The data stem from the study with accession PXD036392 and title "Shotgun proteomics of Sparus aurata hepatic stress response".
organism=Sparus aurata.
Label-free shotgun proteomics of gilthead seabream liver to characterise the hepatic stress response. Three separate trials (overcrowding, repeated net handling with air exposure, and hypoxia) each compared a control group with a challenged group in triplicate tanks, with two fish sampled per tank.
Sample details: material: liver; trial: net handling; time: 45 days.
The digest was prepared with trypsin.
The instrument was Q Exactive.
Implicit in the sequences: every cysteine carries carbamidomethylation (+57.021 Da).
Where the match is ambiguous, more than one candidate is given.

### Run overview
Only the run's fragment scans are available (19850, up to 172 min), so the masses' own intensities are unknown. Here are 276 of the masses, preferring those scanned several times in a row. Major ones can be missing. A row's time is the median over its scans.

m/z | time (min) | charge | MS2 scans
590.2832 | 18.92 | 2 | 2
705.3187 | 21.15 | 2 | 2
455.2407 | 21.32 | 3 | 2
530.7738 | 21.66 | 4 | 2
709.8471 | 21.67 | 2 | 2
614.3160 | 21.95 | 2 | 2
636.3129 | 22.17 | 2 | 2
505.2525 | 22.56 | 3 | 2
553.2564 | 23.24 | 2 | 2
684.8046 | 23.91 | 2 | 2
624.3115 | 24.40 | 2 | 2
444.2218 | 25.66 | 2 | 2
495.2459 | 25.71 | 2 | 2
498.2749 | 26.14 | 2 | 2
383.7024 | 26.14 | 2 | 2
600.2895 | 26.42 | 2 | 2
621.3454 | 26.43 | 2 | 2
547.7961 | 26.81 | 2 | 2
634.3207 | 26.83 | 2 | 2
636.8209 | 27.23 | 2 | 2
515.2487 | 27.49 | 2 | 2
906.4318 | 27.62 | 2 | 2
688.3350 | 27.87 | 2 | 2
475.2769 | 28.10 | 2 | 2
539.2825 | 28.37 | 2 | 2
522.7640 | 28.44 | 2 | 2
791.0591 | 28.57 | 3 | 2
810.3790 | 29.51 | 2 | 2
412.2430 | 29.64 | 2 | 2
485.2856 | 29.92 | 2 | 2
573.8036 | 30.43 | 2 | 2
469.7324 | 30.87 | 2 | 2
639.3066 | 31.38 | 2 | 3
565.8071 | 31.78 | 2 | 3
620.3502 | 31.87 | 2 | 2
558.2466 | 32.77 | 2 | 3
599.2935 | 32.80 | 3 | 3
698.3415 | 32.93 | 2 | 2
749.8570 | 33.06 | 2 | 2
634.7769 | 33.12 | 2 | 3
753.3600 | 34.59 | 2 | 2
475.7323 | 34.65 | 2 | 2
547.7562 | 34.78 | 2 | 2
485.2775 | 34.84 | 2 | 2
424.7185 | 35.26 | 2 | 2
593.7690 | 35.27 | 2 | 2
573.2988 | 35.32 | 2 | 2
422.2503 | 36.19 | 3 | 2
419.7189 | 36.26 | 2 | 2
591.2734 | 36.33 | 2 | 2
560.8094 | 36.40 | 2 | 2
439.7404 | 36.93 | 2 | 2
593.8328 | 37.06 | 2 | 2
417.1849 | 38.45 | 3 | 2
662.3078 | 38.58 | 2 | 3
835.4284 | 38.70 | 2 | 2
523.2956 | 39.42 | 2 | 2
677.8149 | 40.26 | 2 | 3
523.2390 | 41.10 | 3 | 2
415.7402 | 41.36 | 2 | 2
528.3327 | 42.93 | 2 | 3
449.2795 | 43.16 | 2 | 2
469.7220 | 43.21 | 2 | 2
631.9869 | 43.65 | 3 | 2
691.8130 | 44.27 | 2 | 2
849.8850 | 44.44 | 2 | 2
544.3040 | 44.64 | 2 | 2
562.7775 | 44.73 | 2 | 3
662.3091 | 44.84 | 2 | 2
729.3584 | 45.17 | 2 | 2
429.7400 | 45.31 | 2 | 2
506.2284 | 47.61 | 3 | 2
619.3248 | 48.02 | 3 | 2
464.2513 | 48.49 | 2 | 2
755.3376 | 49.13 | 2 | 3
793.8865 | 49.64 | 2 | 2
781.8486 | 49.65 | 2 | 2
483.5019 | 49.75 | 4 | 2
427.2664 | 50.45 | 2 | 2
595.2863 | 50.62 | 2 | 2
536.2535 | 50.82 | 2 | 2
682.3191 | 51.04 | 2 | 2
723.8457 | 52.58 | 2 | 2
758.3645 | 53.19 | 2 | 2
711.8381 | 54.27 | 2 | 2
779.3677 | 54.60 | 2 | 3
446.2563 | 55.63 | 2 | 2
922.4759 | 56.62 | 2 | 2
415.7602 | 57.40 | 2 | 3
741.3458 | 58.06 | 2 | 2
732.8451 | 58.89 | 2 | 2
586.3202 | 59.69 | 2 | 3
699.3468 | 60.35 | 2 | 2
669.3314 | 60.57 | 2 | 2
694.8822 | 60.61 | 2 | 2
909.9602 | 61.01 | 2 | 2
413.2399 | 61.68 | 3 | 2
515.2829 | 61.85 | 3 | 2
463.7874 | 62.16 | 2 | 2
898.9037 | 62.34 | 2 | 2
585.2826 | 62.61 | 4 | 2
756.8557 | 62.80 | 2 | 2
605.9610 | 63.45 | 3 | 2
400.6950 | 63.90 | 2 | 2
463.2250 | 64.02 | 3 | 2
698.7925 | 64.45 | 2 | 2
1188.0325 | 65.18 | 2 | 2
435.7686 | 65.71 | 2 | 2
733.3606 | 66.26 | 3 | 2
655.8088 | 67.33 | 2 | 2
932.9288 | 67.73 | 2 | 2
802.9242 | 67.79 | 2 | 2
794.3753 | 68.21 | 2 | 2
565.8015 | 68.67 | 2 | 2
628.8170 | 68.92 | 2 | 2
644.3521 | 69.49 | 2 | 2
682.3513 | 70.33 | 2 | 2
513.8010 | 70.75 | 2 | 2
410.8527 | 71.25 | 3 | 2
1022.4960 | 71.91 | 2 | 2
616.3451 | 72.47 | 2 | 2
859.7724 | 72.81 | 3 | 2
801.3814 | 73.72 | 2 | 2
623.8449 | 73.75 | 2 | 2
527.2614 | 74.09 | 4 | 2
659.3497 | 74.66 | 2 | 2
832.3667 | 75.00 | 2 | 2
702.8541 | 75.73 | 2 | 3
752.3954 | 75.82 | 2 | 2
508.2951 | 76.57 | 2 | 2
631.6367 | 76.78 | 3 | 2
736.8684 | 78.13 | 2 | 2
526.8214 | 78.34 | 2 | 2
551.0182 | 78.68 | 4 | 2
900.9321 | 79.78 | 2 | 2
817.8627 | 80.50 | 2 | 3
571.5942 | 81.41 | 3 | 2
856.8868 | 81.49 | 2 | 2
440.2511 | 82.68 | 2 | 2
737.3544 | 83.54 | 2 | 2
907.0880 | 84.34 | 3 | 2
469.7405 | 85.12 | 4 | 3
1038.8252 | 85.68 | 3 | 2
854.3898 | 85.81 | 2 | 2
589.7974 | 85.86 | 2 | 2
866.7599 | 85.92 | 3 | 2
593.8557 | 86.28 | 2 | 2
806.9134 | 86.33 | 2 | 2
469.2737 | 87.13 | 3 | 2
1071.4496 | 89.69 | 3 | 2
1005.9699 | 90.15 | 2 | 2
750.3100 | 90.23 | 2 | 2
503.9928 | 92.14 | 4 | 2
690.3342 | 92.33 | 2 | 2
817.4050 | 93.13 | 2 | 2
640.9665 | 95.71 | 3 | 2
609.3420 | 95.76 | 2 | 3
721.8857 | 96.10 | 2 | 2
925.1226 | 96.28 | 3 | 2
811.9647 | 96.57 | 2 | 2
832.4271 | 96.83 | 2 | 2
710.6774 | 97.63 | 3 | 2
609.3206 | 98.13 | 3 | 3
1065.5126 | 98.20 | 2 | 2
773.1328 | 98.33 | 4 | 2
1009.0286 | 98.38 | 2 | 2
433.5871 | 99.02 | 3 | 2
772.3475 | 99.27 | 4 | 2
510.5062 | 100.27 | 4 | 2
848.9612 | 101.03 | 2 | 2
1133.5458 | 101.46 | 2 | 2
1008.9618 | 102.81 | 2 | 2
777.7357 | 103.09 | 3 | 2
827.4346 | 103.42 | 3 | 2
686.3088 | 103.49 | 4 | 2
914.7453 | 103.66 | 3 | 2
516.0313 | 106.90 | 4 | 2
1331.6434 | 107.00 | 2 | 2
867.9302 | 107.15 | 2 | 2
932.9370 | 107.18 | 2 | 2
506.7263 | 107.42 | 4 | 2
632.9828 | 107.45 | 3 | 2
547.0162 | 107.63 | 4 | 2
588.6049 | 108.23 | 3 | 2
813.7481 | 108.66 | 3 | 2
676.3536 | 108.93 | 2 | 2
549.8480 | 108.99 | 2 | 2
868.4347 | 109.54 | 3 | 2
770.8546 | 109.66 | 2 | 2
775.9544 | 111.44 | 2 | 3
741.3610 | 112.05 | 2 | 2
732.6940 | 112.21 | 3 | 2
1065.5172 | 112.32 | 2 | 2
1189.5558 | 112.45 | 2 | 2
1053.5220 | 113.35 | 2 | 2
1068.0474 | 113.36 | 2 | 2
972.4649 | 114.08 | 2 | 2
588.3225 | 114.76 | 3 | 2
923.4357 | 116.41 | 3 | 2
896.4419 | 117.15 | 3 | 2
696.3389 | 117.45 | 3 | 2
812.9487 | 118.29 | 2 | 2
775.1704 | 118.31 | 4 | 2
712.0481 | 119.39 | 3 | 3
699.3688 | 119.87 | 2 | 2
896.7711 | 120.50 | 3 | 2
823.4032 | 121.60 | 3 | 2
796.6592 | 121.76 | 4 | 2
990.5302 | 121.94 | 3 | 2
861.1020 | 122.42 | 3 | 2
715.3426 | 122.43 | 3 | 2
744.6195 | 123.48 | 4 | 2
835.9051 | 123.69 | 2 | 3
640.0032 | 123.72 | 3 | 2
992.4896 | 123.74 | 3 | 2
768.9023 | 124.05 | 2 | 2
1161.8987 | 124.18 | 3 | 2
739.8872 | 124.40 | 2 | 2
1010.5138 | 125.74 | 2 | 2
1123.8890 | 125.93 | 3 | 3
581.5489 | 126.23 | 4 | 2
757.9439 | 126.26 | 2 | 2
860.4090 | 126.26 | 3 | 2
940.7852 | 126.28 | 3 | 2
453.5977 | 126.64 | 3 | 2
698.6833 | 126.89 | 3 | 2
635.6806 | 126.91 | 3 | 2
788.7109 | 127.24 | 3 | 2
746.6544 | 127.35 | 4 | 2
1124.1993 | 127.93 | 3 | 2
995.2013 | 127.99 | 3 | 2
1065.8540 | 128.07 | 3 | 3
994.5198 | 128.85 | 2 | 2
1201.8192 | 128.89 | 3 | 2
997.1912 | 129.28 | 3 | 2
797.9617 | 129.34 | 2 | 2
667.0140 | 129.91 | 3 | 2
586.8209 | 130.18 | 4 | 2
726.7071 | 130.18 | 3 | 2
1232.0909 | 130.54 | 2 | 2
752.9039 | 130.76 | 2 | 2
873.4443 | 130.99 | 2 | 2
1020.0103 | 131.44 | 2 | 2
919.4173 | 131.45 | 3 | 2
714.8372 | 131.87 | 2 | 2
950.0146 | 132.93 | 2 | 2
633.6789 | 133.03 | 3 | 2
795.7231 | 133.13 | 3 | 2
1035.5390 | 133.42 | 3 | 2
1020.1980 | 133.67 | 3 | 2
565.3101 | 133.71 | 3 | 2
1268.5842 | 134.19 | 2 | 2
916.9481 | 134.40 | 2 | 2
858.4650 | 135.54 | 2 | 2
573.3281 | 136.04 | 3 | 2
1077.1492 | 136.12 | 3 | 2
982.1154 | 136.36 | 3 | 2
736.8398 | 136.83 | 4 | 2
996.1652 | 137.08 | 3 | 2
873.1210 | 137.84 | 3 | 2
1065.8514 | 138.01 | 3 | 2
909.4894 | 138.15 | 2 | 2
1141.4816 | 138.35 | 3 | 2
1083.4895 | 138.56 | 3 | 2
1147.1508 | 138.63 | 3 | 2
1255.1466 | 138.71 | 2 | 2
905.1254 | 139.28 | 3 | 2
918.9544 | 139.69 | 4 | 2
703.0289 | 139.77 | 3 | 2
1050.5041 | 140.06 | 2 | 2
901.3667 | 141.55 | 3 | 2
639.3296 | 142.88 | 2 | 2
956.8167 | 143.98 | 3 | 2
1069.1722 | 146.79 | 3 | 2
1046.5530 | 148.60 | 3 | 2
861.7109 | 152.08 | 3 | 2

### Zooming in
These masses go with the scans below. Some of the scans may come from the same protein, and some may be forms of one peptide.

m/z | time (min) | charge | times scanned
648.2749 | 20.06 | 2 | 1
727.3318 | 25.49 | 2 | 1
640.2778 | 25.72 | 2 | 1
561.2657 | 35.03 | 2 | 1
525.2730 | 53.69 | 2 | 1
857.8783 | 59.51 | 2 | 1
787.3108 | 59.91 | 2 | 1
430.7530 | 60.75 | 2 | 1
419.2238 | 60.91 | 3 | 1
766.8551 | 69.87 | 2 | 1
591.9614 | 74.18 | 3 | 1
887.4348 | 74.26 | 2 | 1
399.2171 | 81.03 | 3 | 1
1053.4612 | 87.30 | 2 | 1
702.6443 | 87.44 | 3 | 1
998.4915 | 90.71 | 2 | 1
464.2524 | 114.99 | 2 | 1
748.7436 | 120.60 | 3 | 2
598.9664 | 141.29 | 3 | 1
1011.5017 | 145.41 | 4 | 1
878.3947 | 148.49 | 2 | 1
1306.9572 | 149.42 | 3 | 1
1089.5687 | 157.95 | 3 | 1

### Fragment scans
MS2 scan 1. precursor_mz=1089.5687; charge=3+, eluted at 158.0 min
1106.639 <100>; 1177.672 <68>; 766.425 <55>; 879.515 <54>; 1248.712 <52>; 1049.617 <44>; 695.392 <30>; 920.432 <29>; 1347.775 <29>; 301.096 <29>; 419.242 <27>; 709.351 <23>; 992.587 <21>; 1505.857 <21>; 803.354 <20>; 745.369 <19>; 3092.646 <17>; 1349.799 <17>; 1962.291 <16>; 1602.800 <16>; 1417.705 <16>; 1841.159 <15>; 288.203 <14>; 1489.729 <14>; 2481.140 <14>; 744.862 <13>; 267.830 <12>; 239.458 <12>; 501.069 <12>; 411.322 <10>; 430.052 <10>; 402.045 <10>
Annotated peaks:
- 288.203: y2
- 419.242: y3
- 695.392: y5
- 766.425: y6
- 803.354: b8-H2O
- 879.515: y7
- 920.432: b9
- 992.587: y8
- 1049.617: y9
- 1106.639: y10
- 1177.672: y11
- 1248.712: y12
- 1347.775: y13
- 1417.705: b13
- 1505.857: y15
Best hit: ETFSGLDAVQQQLAICSAVAAGGILAYLMLR (strong)
Source protein: Epoxide hydrolase 1 (LOC115596303, A0A671YVR0)

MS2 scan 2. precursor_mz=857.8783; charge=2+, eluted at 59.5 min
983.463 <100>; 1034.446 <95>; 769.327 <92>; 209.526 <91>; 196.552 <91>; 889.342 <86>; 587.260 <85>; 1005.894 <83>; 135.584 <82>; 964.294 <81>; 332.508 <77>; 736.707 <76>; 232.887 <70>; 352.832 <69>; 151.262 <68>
Annotated peaks:
- 769.327: y6
- 983.463: y8
Best hit: GQGM(+15.99)AEAATICNSNFK (weak)
Source protein: Fumarylacetoacetase (FAH, A0A671THB9), if the peptide is right

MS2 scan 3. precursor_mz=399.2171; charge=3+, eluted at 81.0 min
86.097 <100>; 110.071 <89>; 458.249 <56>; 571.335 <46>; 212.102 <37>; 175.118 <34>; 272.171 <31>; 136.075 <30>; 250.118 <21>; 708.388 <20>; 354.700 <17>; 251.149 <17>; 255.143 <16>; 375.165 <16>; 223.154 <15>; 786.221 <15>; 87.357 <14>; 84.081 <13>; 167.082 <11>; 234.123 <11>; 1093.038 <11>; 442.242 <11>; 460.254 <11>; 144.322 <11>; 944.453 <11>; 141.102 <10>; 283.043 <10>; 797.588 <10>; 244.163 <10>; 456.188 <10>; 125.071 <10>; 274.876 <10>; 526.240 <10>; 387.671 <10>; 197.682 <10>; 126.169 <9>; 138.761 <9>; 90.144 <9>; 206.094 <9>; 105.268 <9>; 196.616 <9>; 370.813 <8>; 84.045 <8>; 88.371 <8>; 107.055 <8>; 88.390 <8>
Annotated peaks:
- 86.097: immonium L/I
- 110.071: immonium H
- 136.075: immonium Y
- 175.118: y1
- 212.102: b2
- 223.154: LH-CO internal
- 251.149: LH internal
- 255.143: y2-NH3
- 272.171: y2
- 354.700: y5 2+
- 375.165: b3
- 458.249: y3
- 571.335: y4
- 708.388: y5
Best hit: PNYLHIWPR (very strong)
Source protein: Kynurenine 3-monooxygenase (KMO, A0A671TRG2)

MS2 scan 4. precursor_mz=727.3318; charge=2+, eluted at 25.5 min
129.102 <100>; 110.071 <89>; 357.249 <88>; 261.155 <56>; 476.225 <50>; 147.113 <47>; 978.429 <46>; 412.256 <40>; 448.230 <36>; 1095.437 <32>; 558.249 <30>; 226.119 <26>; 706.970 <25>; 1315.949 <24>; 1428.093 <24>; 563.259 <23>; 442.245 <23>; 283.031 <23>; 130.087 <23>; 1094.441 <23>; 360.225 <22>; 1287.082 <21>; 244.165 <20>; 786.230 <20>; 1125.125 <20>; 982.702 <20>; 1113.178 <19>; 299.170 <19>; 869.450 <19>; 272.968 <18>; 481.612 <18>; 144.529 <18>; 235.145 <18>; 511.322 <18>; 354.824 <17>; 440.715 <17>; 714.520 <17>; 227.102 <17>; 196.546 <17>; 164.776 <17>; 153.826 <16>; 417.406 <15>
Annotated peaks:
- 110.071: immonium H
- 129.102: y1-H2O
- 130.087: y1-NH3
- 147.113: y1
- 261.155: y2
- 360.225: y3
- 448.230: a4
- 476.225: b4
- 558.249: y10 2+
- 563.259: b5
- 978.429: y9
- 1094.441: b10
Best hit: (-17.03)-QNLHSETEGDVNK (very strong)
Source protein: Ferritin (zgc:56095, A0A671Y778)

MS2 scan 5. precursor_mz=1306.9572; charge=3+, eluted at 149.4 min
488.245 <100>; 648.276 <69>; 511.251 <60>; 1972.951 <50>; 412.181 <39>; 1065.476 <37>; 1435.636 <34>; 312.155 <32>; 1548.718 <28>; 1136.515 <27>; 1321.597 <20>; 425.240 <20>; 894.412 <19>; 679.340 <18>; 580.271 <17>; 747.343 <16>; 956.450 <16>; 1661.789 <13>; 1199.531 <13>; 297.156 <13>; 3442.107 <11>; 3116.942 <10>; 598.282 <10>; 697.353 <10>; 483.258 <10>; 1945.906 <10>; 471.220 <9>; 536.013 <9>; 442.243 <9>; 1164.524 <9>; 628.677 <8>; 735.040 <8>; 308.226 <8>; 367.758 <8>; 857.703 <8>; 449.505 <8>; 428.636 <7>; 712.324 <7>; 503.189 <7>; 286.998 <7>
Annotated peaks:
- 297.156: PQA internal
- 312.155: PDV internal
- 412.181: b4
- 425.240: LPDV internal
- 471.220: y4-NH3
- 483.258: a5
- 488.245: y4
- 503.189: CVDQ internal
- 511.251: b5
- 580.271: b6-H2O
- 598.282: b6
- 648.276: y5
- 679.340: b7-H2O
- 697.353: b7
- 747.343: y6
- 894.412: y7
- 956.450: b9
- 1065.476: y9
- 1136.515: y10
- 1199.531: b11
- 1321.597: y12
- 1435.636: y13
- 1548.718: y14
- 1661.789: y15
- 1972.951: y18
Best hit: DPQAVSVCVDQMETLTGLPDVIINNAAGNFVCPSER picked at isotope +2 (strong)
Source protein: 2,4-dienoyl-CoA reductase [(3E)-enoyl-CoA-producing], mitochondrial (DECR1, A0A671UXB6)

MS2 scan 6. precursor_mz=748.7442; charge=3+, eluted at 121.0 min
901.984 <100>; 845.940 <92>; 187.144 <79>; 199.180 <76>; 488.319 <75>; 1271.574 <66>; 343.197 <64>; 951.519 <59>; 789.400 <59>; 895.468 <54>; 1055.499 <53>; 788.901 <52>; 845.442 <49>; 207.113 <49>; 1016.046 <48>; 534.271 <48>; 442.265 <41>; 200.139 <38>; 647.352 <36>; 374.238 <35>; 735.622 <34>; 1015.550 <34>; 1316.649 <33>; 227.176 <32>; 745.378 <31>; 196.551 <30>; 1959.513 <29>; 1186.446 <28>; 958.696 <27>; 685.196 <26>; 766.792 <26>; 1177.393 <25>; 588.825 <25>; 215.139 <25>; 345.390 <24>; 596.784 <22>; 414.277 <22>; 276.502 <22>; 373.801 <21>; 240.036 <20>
Annotated peaks:
- 187.144: a2
- 215.139: b2
- 343.197: b3
- 442.265: b4
- 488.319: y4
- 745.378: y13 2+
- 788.901: y14 2+
- 789.400: y14 2+ M+1
- 845.442: y15 2+
- 845.940: y15 2+ M+1
- 901.984: y16 2+
- 951.519: y17 2+
- 1015.550: y18 2+
- 1016.046: y18 2+ M+1
Best hit: TLQVLLSANESTLRDDISLR (strong)
Source protein: Fumarylacetoacetase (FAH, A0A671THB9)

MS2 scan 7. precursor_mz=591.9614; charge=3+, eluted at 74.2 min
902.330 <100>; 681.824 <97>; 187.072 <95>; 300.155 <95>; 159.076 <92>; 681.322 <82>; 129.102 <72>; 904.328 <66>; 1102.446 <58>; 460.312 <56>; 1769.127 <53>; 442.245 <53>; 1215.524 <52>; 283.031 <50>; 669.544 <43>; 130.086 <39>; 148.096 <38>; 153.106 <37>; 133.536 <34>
Annotated peaks:
- 129.102: y1-H2O
- 130.086: y1-NH3
- 159.076: a2
- 187.072: b2
- 300.155: b3
- 460.312: y4
- 681.322: y11 2+
- 681.824: y11 2+ M+1
Best hit: DALLPCDREEDISIK (strong)
Source protein: a variant or close relative of Uncharacterized protein (LOC115568978, A0A671UC62)

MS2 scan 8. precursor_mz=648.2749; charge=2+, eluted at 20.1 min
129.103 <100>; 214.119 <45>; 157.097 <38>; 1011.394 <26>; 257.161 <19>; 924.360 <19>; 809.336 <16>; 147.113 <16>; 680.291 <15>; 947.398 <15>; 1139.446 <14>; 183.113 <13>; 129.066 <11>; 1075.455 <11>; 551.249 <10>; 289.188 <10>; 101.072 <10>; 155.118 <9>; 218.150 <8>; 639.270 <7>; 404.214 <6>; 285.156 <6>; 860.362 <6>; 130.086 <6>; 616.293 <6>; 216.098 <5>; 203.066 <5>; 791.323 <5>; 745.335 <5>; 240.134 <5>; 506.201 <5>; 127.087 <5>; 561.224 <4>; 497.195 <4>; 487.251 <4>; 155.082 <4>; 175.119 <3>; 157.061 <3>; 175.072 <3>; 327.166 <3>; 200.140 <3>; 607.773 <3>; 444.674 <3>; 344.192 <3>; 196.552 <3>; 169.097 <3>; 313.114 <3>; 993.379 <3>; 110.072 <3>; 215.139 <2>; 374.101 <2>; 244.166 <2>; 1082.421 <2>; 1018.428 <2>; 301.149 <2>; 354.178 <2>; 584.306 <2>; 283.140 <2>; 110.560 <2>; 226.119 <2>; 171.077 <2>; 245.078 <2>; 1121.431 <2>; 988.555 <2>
Annotated peaks:
- 101.072: GA-CO internal
- 129.066: GA internal
- 129.103: a2
- 130.086: y1-NH3
- 147.113: y1
- 157.097: b2
- 175.072: SD-CO internal
- 200.140: y2-H2O
- 203.066: SD internal
- 214.119: b3
- 216.098: GAS internal
- 218.150: y2
- 245.078: DE internal
- 257.161: a4
- 285.156: b4
- 289.188: y3
- 354.178: b5-H2O
- 404.214: y4
- 487.251: y5-CH4SO
- 497.195: y9-H2O 2+
- 506.201: y9 2+
- 551.249: y5
- 561.224: y11-H2O 2+
- 616.293: y6-CH4SO
- 639.270: precursor-H2O 2+
- 680.291: y6
- 745.335: y7-CH4SO
- 791.323: y7-H2O
- 809.336: y7
- 860.362: y8-CH4SO
- 924.360: y8
- 947.398: y9-CH4SO
- 993.379: y9-H2O
- 1011.394: y9
- 1018.428: y10-CH4SO
- 1075.455: y11-CH4SO
- 1139.446: y11
Best hit: GVGASDEEM(+15.99)DAAK (very strong)
Source protein: Scinderin like b (scinlb, A0A671XSL8)

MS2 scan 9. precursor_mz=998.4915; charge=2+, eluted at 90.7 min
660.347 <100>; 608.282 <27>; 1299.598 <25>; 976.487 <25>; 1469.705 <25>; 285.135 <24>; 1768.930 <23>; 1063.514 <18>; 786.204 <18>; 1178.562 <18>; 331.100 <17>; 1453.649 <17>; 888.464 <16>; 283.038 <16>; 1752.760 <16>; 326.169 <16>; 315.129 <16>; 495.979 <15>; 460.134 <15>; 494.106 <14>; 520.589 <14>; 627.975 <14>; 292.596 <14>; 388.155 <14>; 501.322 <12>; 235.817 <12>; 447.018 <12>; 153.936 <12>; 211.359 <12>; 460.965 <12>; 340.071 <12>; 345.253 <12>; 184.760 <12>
Annotated peaks:
- 315.129: b4
- 660.347: y6
- 888.464: y8
- 1299.598: y11
- 1469.705: y13
Best hit: AGADIVGINCHLDPMTGVR (strong)
Source protein: Betaine--homocysteine S-methyltransferase 1-like (LOC115582329, A0A671UZA2)

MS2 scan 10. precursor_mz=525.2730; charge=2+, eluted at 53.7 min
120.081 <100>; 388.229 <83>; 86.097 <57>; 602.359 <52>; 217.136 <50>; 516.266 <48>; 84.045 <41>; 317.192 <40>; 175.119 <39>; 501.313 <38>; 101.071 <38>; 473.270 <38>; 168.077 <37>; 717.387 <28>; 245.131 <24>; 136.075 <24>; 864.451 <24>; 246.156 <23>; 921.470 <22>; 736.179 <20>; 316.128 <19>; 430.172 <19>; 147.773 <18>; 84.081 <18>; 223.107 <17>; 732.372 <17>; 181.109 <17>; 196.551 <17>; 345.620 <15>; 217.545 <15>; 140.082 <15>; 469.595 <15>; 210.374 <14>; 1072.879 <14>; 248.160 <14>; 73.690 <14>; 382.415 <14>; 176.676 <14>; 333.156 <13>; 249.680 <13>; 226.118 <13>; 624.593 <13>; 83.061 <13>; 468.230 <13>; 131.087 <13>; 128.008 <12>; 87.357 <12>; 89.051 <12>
Annotated peaks:
- 84.045: immonium Q-NH3
- 86.097: immonium L/I
- 101.071: a1
- 120.081: immonium F
- 168.077: b2-H2O
- 175.119: y1
- 246.156: y2
- 316.128: b3-NH3
- 317.192: y3
- 333.156: b3
- 388.229: y4
- 430.172: b4-H2O
- 501.313: y5
- 516.266: precursor-H2O 2+
- 602.359: y6
- 717.387: y7
- 864.451: y8
- 921.470: y9
Best hit: QGFDTLAAAR (very strong)
Source protein: a variant or close relative of Epoxide hydrolase 1 (LOC115596303, A0A671YVR0)

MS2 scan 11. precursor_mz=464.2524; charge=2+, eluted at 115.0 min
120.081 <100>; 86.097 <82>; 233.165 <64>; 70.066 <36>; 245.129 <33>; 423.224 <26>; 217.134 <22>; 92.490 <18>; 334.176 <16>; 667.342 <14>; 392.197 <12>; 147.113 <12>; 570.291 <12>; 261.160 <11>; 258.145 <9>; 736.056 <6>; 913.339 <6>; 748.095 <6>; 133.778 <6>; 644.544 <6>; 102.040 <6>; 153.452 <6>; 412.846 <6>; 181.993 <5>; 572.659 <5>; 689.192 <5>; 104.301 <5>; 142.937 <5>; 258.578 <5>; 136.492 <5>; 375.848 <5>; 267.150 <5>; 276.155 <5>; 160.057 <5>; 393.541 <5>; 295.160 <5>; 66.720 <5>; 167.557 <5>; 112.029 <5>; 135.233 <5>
Annotated peaks:
- 70.066: immonium P
- 86.097: immonium L/I
- 120.081: immonium F
- 147.113: y1
- 217.134: FP-CO internal
- 233.165: a2
- 245.129: FP internal
- 258.145: y2-H2O
- 261.160: b2
- 276.155: y2
- 334.176: y5 2+
- 392.197: FPF internal
- 423.224: y3
- 570.291: y4
- 667.342: y5
Best hit: LFPFFEK (very strong)
Source protein: Epoxide hydrolase 1 (LOC115596303, A0A671YVR0)

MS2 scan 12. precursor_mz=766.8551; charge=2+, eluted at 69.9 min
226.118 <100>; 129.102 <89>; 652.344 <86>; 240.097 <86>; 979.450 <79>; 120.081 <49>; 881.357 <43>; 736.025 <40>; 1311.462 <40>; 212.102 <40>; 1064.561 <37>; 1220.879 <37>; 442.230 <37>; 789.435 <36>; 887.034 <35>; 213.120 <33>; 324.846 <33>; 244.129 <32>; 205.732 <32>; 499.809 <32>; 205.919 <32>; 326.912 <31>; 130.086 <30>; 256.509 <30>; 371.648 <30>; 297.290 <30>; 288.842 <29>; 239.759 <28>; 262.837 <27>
Annotated peaks:
- 120.081: immonium F
- 129.102: y1-H2O
- 130.086: y1-NH3
- 226.118: b2-H2O
- 244.129: b2
- 881.357: b7
Best hit: KDTCNFDKEFTK (weak)
Source protein: Protein kinase C (PRKCB, A0A671XSS0), if the peptide is right

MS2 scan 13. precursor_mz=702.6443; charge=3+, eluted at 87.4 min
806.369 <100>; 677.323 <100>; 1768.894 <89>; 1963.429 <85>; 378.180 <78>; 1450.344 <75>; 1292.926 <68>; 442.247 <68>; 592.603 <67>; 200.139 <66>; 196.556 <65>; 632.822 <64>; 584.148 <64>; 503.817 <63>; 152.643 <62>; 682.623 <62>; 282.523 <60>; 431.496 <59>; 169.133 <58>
Annotated peaks:
- 200.139: y2-H2O
- 378.180: y3
- 677.323: y6
- 806.369: y7
Best hit: SPDEASIDQDELEAEVCAK (weak)
Source protein: Uncharacterized protein (LOC115568978, A0A671UC62), if the peptide is right

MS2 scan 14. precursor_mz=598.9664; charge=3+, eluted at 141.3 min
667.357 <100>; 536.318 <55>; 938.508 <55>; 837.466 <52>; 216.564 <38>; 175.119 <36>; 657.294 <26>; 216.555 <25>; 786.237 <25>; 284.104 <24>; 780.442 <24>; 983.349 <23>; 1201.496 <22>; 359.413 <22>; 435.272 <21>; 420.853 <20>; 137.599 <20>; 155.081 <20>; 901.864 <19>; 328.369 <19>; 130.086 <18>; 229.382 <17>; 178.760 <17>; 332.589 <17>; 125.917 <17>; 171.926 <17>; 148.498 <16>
Annotated peaks:
- 175.119: y1
- 435.272: y3
- 536.318: y4
- 657.294: b5
- 667.357: y5
- 780.442: y6
- 837.466: y7
- 938.508: y8
Best hit: LQDWNAETGLMTFIR (very strong)
Source protein: Kynurenine 3-monooxygenase (KMO, A0A671TRG2)

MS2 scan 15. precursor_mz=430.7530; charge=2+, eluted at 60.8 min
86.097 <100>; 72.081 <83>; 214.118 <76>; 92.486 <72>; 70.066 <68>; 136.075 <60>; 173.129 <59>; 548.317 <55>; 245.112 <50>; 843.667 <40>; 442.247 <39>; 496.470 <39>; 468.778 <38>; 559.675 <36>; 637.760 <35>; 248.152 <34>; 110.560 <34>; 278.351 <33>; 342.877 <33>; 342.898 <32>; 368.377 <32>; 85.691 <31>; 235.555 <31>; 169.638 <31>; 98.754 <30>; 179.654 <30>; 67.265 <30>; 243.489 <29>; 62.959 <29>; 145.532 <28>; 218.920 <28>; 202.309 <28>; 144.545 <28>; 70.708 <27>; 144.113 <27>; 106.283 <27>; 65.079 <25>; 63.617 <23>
Annotated peaks:
- 70.066: immonium P
- 72.081: immonium V
- 86.097: immonium L/I
- 136.075: immonium Y
- 214.118: b2
- 548.317: y4
Best hit: VNVPYLR (strong)
Source protein: Bile salt export pump (ABCB11, A0A671Y7U9)

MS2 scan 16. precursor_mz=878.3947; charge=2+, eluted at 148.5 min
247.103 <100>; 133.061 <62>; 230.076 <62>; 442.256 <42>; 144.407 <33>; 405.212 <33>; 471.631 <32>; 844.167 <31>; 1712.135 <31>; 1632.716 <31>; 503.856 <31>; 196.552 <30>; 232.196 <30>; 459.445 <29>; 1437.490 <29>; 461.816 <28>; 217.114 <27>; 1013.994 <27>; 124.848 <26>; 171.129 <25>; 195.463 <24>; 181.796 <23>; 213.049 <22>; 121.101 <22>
Annotated peaks:
- 133.061: y1
- 230.076: y2-NH3
- 247.103: y2
- 405.212: b4
Best hit: VSAFNSWIDQVMMNN (weak)
Source protein: Elastase 3 like (ela3l, A0A671XWU4), if the peptide is right

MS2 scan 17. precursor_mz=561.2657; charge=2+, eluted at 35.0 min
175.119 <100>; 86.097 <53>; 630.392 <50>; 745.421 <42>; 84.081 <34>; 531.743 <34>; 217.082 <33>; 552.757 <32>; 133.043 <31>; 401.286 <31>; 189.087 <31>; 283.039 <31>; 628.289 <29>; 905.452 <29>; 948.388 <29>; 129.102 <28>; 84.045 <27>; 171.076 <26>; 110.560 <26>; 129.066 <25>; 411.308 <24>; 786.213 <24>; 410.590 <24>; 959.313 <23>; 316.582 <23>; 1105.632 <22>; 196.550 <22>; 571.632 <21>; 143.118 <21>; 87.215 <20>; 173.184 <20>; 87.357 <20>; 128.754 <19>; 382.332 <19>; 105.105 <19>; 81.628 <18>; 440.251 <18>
Annotated peaks:
- 84.045: immonium Q-NH3
- 86.097: immonium L/I
- 133.043: immonium C(cam)
- 175.119: y1
- 189.087: a2
- 217.082: b2
- 401.286: y3
- 552.757: precursor-NH3 2+
- 630.392: y5
- 745.421: y6
- 905.452: y7
Best hit: TDCDTQLIR (very strong)
Source protein: Chaperonin containing TCP1, subunit 6A (zeta 1) (CCT6B, A0A671X5C7)

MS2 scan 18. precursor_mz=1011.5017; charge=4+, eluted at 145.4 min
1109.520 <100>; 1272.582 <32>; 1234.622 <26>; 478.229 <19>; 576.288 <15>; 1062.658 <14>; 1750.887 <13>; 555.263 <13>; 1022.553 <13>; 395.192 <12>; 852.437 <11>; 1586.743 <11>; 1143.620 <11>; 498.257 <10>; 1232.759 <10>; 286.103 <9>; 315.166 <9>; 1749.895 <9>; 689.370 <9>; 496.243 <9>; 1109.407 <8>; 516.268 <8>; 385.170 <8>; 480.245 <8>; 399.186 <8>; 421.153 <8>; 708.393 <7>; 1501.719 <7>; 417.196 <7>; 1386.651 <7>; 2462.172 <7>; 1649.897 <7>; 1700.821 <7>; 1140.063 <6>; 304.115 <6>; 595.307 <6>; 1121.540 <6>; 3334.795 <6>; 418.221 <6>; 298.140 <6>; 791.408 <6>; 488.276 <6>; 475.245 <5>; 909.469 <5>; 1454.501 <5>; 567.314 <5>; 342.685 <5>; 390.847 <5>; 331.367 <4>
Annotated peaks:
- 286.103: SES-H2O internal
- 298.140: PAE internal
- 304.115: SES internal
- 315.166: LSN internal
- 395.192: PPAE internal
- 399.186: b4-H2O
- 417.196: b4
- 418.221: y3
- 421.153: YPC internal
- 475.245: y4
- 478.229: SNLY internal
- 496.243: PPAET internal
- 498.257: b5-H2O
- 516.268: b5
- 555.263: y9 2+
- 576.288: y5
- 595.307: b6-H2O
- 689.370: y6
- 708.393: b7-H2O
- 852.437: y7
- 1109.520: y9
- 1272.582: y10
- 1586.743: y13
- 1749.895: b16
- 1750.887: b16 M+1
Best hit: LSESVPLTDHVQLGCIPPAETVLSNLYPCYITGWGR (strong)
Source protein: Elastase 3 like (ela3l, A0A671XWU4)

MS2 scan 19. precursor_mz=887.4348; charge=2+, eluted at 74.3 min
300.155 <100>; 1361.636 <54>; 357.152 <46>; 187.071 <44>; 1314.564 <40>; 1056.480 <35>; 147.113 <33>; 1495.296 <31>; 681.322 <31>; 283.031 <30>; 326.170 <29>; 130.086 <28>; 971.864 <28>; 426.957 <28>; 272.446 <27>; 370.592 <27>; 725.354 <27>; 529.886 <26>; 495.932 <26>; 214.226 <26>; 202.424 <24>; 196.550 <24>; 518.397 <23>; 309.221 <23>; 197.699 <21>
The same neutral mass as scan 7, in a different charge state and at about the same time. Recurring here: that scan's b2, b3 and y11 2+.
Annotated peaks:
- 130.086: y1-NH3
- 147.113: y1
- 187.071: b2
- 300.155: b3
- 681.322: y11 2+
- 1314.564: b11
- 1361.636: y11
Best hit: DALLPCDREEDISIK (strong)
Source protein: a variant or close relative of Uncharacterized protein (LOC115568978, A0A671UC62)

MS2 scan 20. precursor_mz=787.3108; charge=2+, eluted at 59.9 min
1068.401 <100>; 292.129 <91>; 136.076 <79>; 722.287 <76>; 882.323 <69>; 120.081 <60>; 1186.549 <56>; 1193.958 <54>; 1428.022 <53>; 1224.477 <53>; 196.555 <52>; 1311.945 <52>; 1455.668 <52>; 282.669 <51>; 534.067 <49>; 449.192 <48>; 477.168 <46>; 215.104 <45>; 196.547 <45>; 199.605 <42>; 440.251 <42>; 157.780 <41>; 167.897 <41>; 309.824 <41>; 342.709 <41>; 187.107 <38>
Annotated peaks:
- 136.076: immonium Y
- 187.107: a2
- 215.104: b2
- 449.192: y3
- 722.287: y6
- 882.323: y7
- 1068.401: y8
Best hit: DVYQWCGSECNR (strong)
Source protein: Scinderin like b (scinlb, A0A671XSL8)

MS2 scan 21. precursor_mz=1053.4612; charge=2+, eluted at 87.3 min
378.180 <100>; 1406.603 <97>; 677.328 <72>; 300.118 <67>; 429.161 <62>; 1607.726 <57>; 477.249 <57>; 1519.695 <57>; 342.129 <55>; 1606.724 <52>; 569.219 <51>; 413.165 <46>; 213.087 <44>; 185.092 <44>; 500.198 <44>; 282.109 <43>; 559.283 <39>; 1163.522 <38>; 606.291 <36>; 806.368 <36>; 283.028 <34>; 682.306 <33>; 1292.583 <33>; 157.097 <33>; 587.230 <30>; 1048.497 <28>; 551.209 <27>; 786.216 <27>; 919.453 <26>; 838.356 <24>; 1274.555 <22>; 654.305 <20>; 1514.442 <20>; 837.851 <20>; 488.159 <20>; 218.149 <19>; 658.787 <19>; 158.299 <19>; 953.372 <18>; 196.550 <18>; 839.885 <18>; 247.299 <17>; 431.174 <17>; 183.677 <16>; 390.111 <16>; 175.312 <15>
Annotated peaks:
- 157.097: a2
- 185.092: b2
- 213.087: PD internal
- 218.149: y2
- 282.109: b3-H2O
- 300.118: b3
- 342.129: PDE internal
- 378.180: y3
- 413.165: PDEA internal
- 429.161: b4
- 477.249: y4
- 488.159: DQDE internal
- 500.198: b5
- 569.219: b6-H2O
- 587.230: b6
- 606.291: y5
- 677.328: y6
- 682.306: b7-H2O
- 806.368: y7
- 919.453: y8
- 1048.497: y9
- 1163.522: y10
- 1274.555: y11-NH3
- 1406.603: y12
- 1519.695: y13
- 1606.724: y14
- 1607.726: y14 M+1
Best hit: SPDEASIDQDELEAEVCAK (very strong)
Source protein: Uncharacterized protein (LOC115568978, A0A671UC62)

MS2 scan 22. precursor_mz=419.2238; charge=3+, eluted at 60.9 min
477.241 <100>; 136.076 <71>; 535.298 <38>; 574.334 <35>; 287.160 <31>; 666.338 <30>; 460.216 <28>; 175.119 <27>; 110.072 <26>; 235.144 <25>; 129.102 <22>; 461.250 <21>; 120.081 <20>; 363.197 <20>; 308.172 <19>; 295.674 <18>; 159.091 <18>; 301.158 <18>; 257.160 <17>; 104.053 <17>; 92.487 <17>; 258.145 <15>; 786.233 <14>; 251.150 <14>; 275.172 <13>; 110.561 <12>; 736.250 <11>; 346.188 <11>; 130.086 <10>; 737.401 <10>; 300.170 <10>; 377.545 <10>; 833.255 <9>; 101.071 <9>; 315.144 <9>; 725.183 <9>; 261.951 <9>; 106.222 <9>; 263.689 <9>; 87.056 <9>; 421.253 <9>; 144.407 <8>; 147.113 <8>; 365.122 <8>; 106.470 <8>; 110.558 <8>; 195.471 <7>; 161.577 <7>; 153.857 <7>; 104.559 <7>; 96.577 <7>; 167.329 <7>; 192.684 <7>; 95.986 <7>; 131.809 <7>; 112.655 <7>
Annotated peaks:
- 87.056: immonium N
- 104.053: immonium M
- 110.072: immonium H
- 175.119: y1
- 308.172: b3
- 363.197: y3
- 421.253: b4
- 460.216: y4-NH3
- 477.241: y4
- 535.298: b5
- 666.338: b6
Best hit: GLHLNMLNSTR (very strong)
Source protein: Epoxide hydrolase 1 (LOC115596303, A0A671YVR0)

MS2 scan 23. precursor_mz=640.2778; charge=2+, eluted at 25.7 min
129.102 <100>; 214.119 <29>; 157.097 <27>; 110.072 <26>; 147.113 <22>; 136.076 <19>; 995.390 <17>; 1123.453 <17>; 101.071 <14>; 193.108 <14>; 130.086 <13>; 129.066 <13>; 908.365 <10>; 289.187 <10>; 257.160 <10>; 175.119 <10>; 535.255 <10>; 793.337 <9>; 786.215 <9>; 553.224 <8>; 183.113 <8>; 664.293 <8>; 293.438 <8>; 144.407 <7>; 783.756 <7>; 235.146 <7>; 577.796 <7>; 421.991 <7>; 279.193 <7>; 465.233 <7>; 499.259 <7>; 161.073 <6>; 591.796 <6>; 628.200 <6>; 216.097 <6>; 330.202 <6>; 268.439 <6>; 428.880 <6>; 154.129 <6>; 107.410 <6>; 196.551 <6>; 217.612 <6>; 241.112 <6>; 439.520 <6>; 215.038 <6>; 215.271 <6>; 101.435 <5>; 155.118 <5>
Compared with scan 8, this peptide measures about 15.99 Da lighter. Shared peaks include that scan's b2, b3, y1 and y3. Moved by the same mass: that scan's y5 to 535.255, y6 to 664.293, y7 to 793.337, y8 to 908.365, y9 to 995.390.
Annotated peaks:
- 101.071: GA-CO internal
- 129.066: GA internal
- 129.102: a2
- 130.086: y1-NH3
- 147.113: y1
- 157.097: b2
- 214.119: b3
- 216.097: GAS internal
- 289.187: y3
- 535.255: y5
- 553.224: y11-H2O 2+
- 664.293: y6
- 793.337: y7
- 908.365: y8
- 995.390: y9
- 1123.453: y11
Best hit: GVGASDEEMDAAK (very strong)
Source protein: Scinderin like b (scinlb, A0A671XSL8)

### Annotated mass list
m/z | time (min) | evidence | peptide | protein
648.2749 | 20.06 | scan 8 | GVGASDEEM(+15.99)DAAK | scinlb
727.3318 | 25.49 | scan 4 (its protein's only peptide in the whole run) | (-17.03)-QNLHSETEGDVNK | Ferritin (A0A671Y778) (rests on one peptide)
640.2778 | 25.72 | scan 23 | GVGASDEEMDAAK | scinlb
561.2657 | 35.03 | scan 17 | TDCDTQLIR | CCT6B
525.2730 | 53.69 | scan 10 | QGFDTLAAAR | a variant or close relative of Epoxide hydrolase 1 (A0A671YVR0)
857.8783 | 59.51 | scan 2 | GQGM(+15.99)AEAATICNSNFK (uncertain) | FAH, if the peptide is right
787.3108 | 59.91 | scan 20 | DVYQWCGSECNR | scinlb
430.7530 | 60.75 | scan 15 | VNVPYLR | ABCB11
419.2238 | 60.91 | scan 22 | GLHLNMLNSTR | Epoxide hydrolase 1 (A0A671YVR0)
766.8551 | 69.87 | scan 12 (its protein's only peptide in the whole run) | KDTCNFDKEFTK (uncertain) | PRKCB, if the peptide is right (rests on one peptide)
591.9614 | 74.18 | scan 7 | DALLPCDREEDISIK | a variant or close relative of Uncharacterized protein (A0A671UC62)
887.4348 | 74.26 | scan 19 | DALLPCDREEDISIK | a variant or close relative of Uncharacterized protein (A0A671UC62)
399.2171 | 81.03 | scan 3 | PNYLHIWPR | KMO
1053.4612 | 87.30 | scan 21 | SPDEASIDQDELEAEVCAK | Uncharacterized protein (A0A671UC62)
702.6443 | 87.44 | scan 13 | SPDEASIDQDELEAEVCAK (uncertain) | Uncharacterized protein (A0A671UC62), if the peptide is right
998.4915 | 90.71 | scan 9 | AGADIVGINCHLDPMTGVR | Betaine--homocysteine S-methyltransferase 1-like (A0A671UZA2)
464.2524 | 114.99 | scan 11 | LFPFFEK | Epoxide hydrolase 1 (A0A671YVR0)
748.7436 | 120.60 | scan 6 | TLQVLLSANESTLRDDISLR | FAH
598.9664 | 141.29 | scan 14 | LQDWNAETGLMTFIR | KMO
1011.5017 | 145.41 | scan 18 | LSESVPLTDHVQLGCIPPAETVLSNLYPCYITGWGR | ela3l
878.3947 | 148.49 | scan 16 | VSAFNSWIDQVMMNN (uncertain) | ela3l, if the peptide is right
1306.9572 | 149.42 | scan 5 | DPQAVSVCVDQMETLTGLPDVIINNAAGNFVCPSER picked at isotope +2 | DECR1
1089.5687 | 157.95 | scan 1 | ETFSGLDAVQQQLAICSAVAAGGILAYLMLR | Epoxide hydrolase 1 (A0A671YVR0)

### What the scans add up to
- Scans 1, 10, 11 and 22: 4 peptides of Epoxide hydrolase 1 (LOC115596303, A0A671YVR0) or of its close relatives.
- Scans 3 and 14: 2 peptides of Kynurenine 3-monooxygenase (KMO, A0A671TRG2). These scans cover residues 139-153 and 213-221 of its 471 residues.
- Scans 7, 19 and 21: 2 peptides of Uncharacterized protein (LOC115568978, A0A671UC62) or of its close relatives. Scan 13 may belong here too.
- Scans 8, 20 and 23: 2 peptides of Scinderin like b (scinlb, A0A671XSL8). These scans cover residues 194-205 and 578-590 of its 747 residues.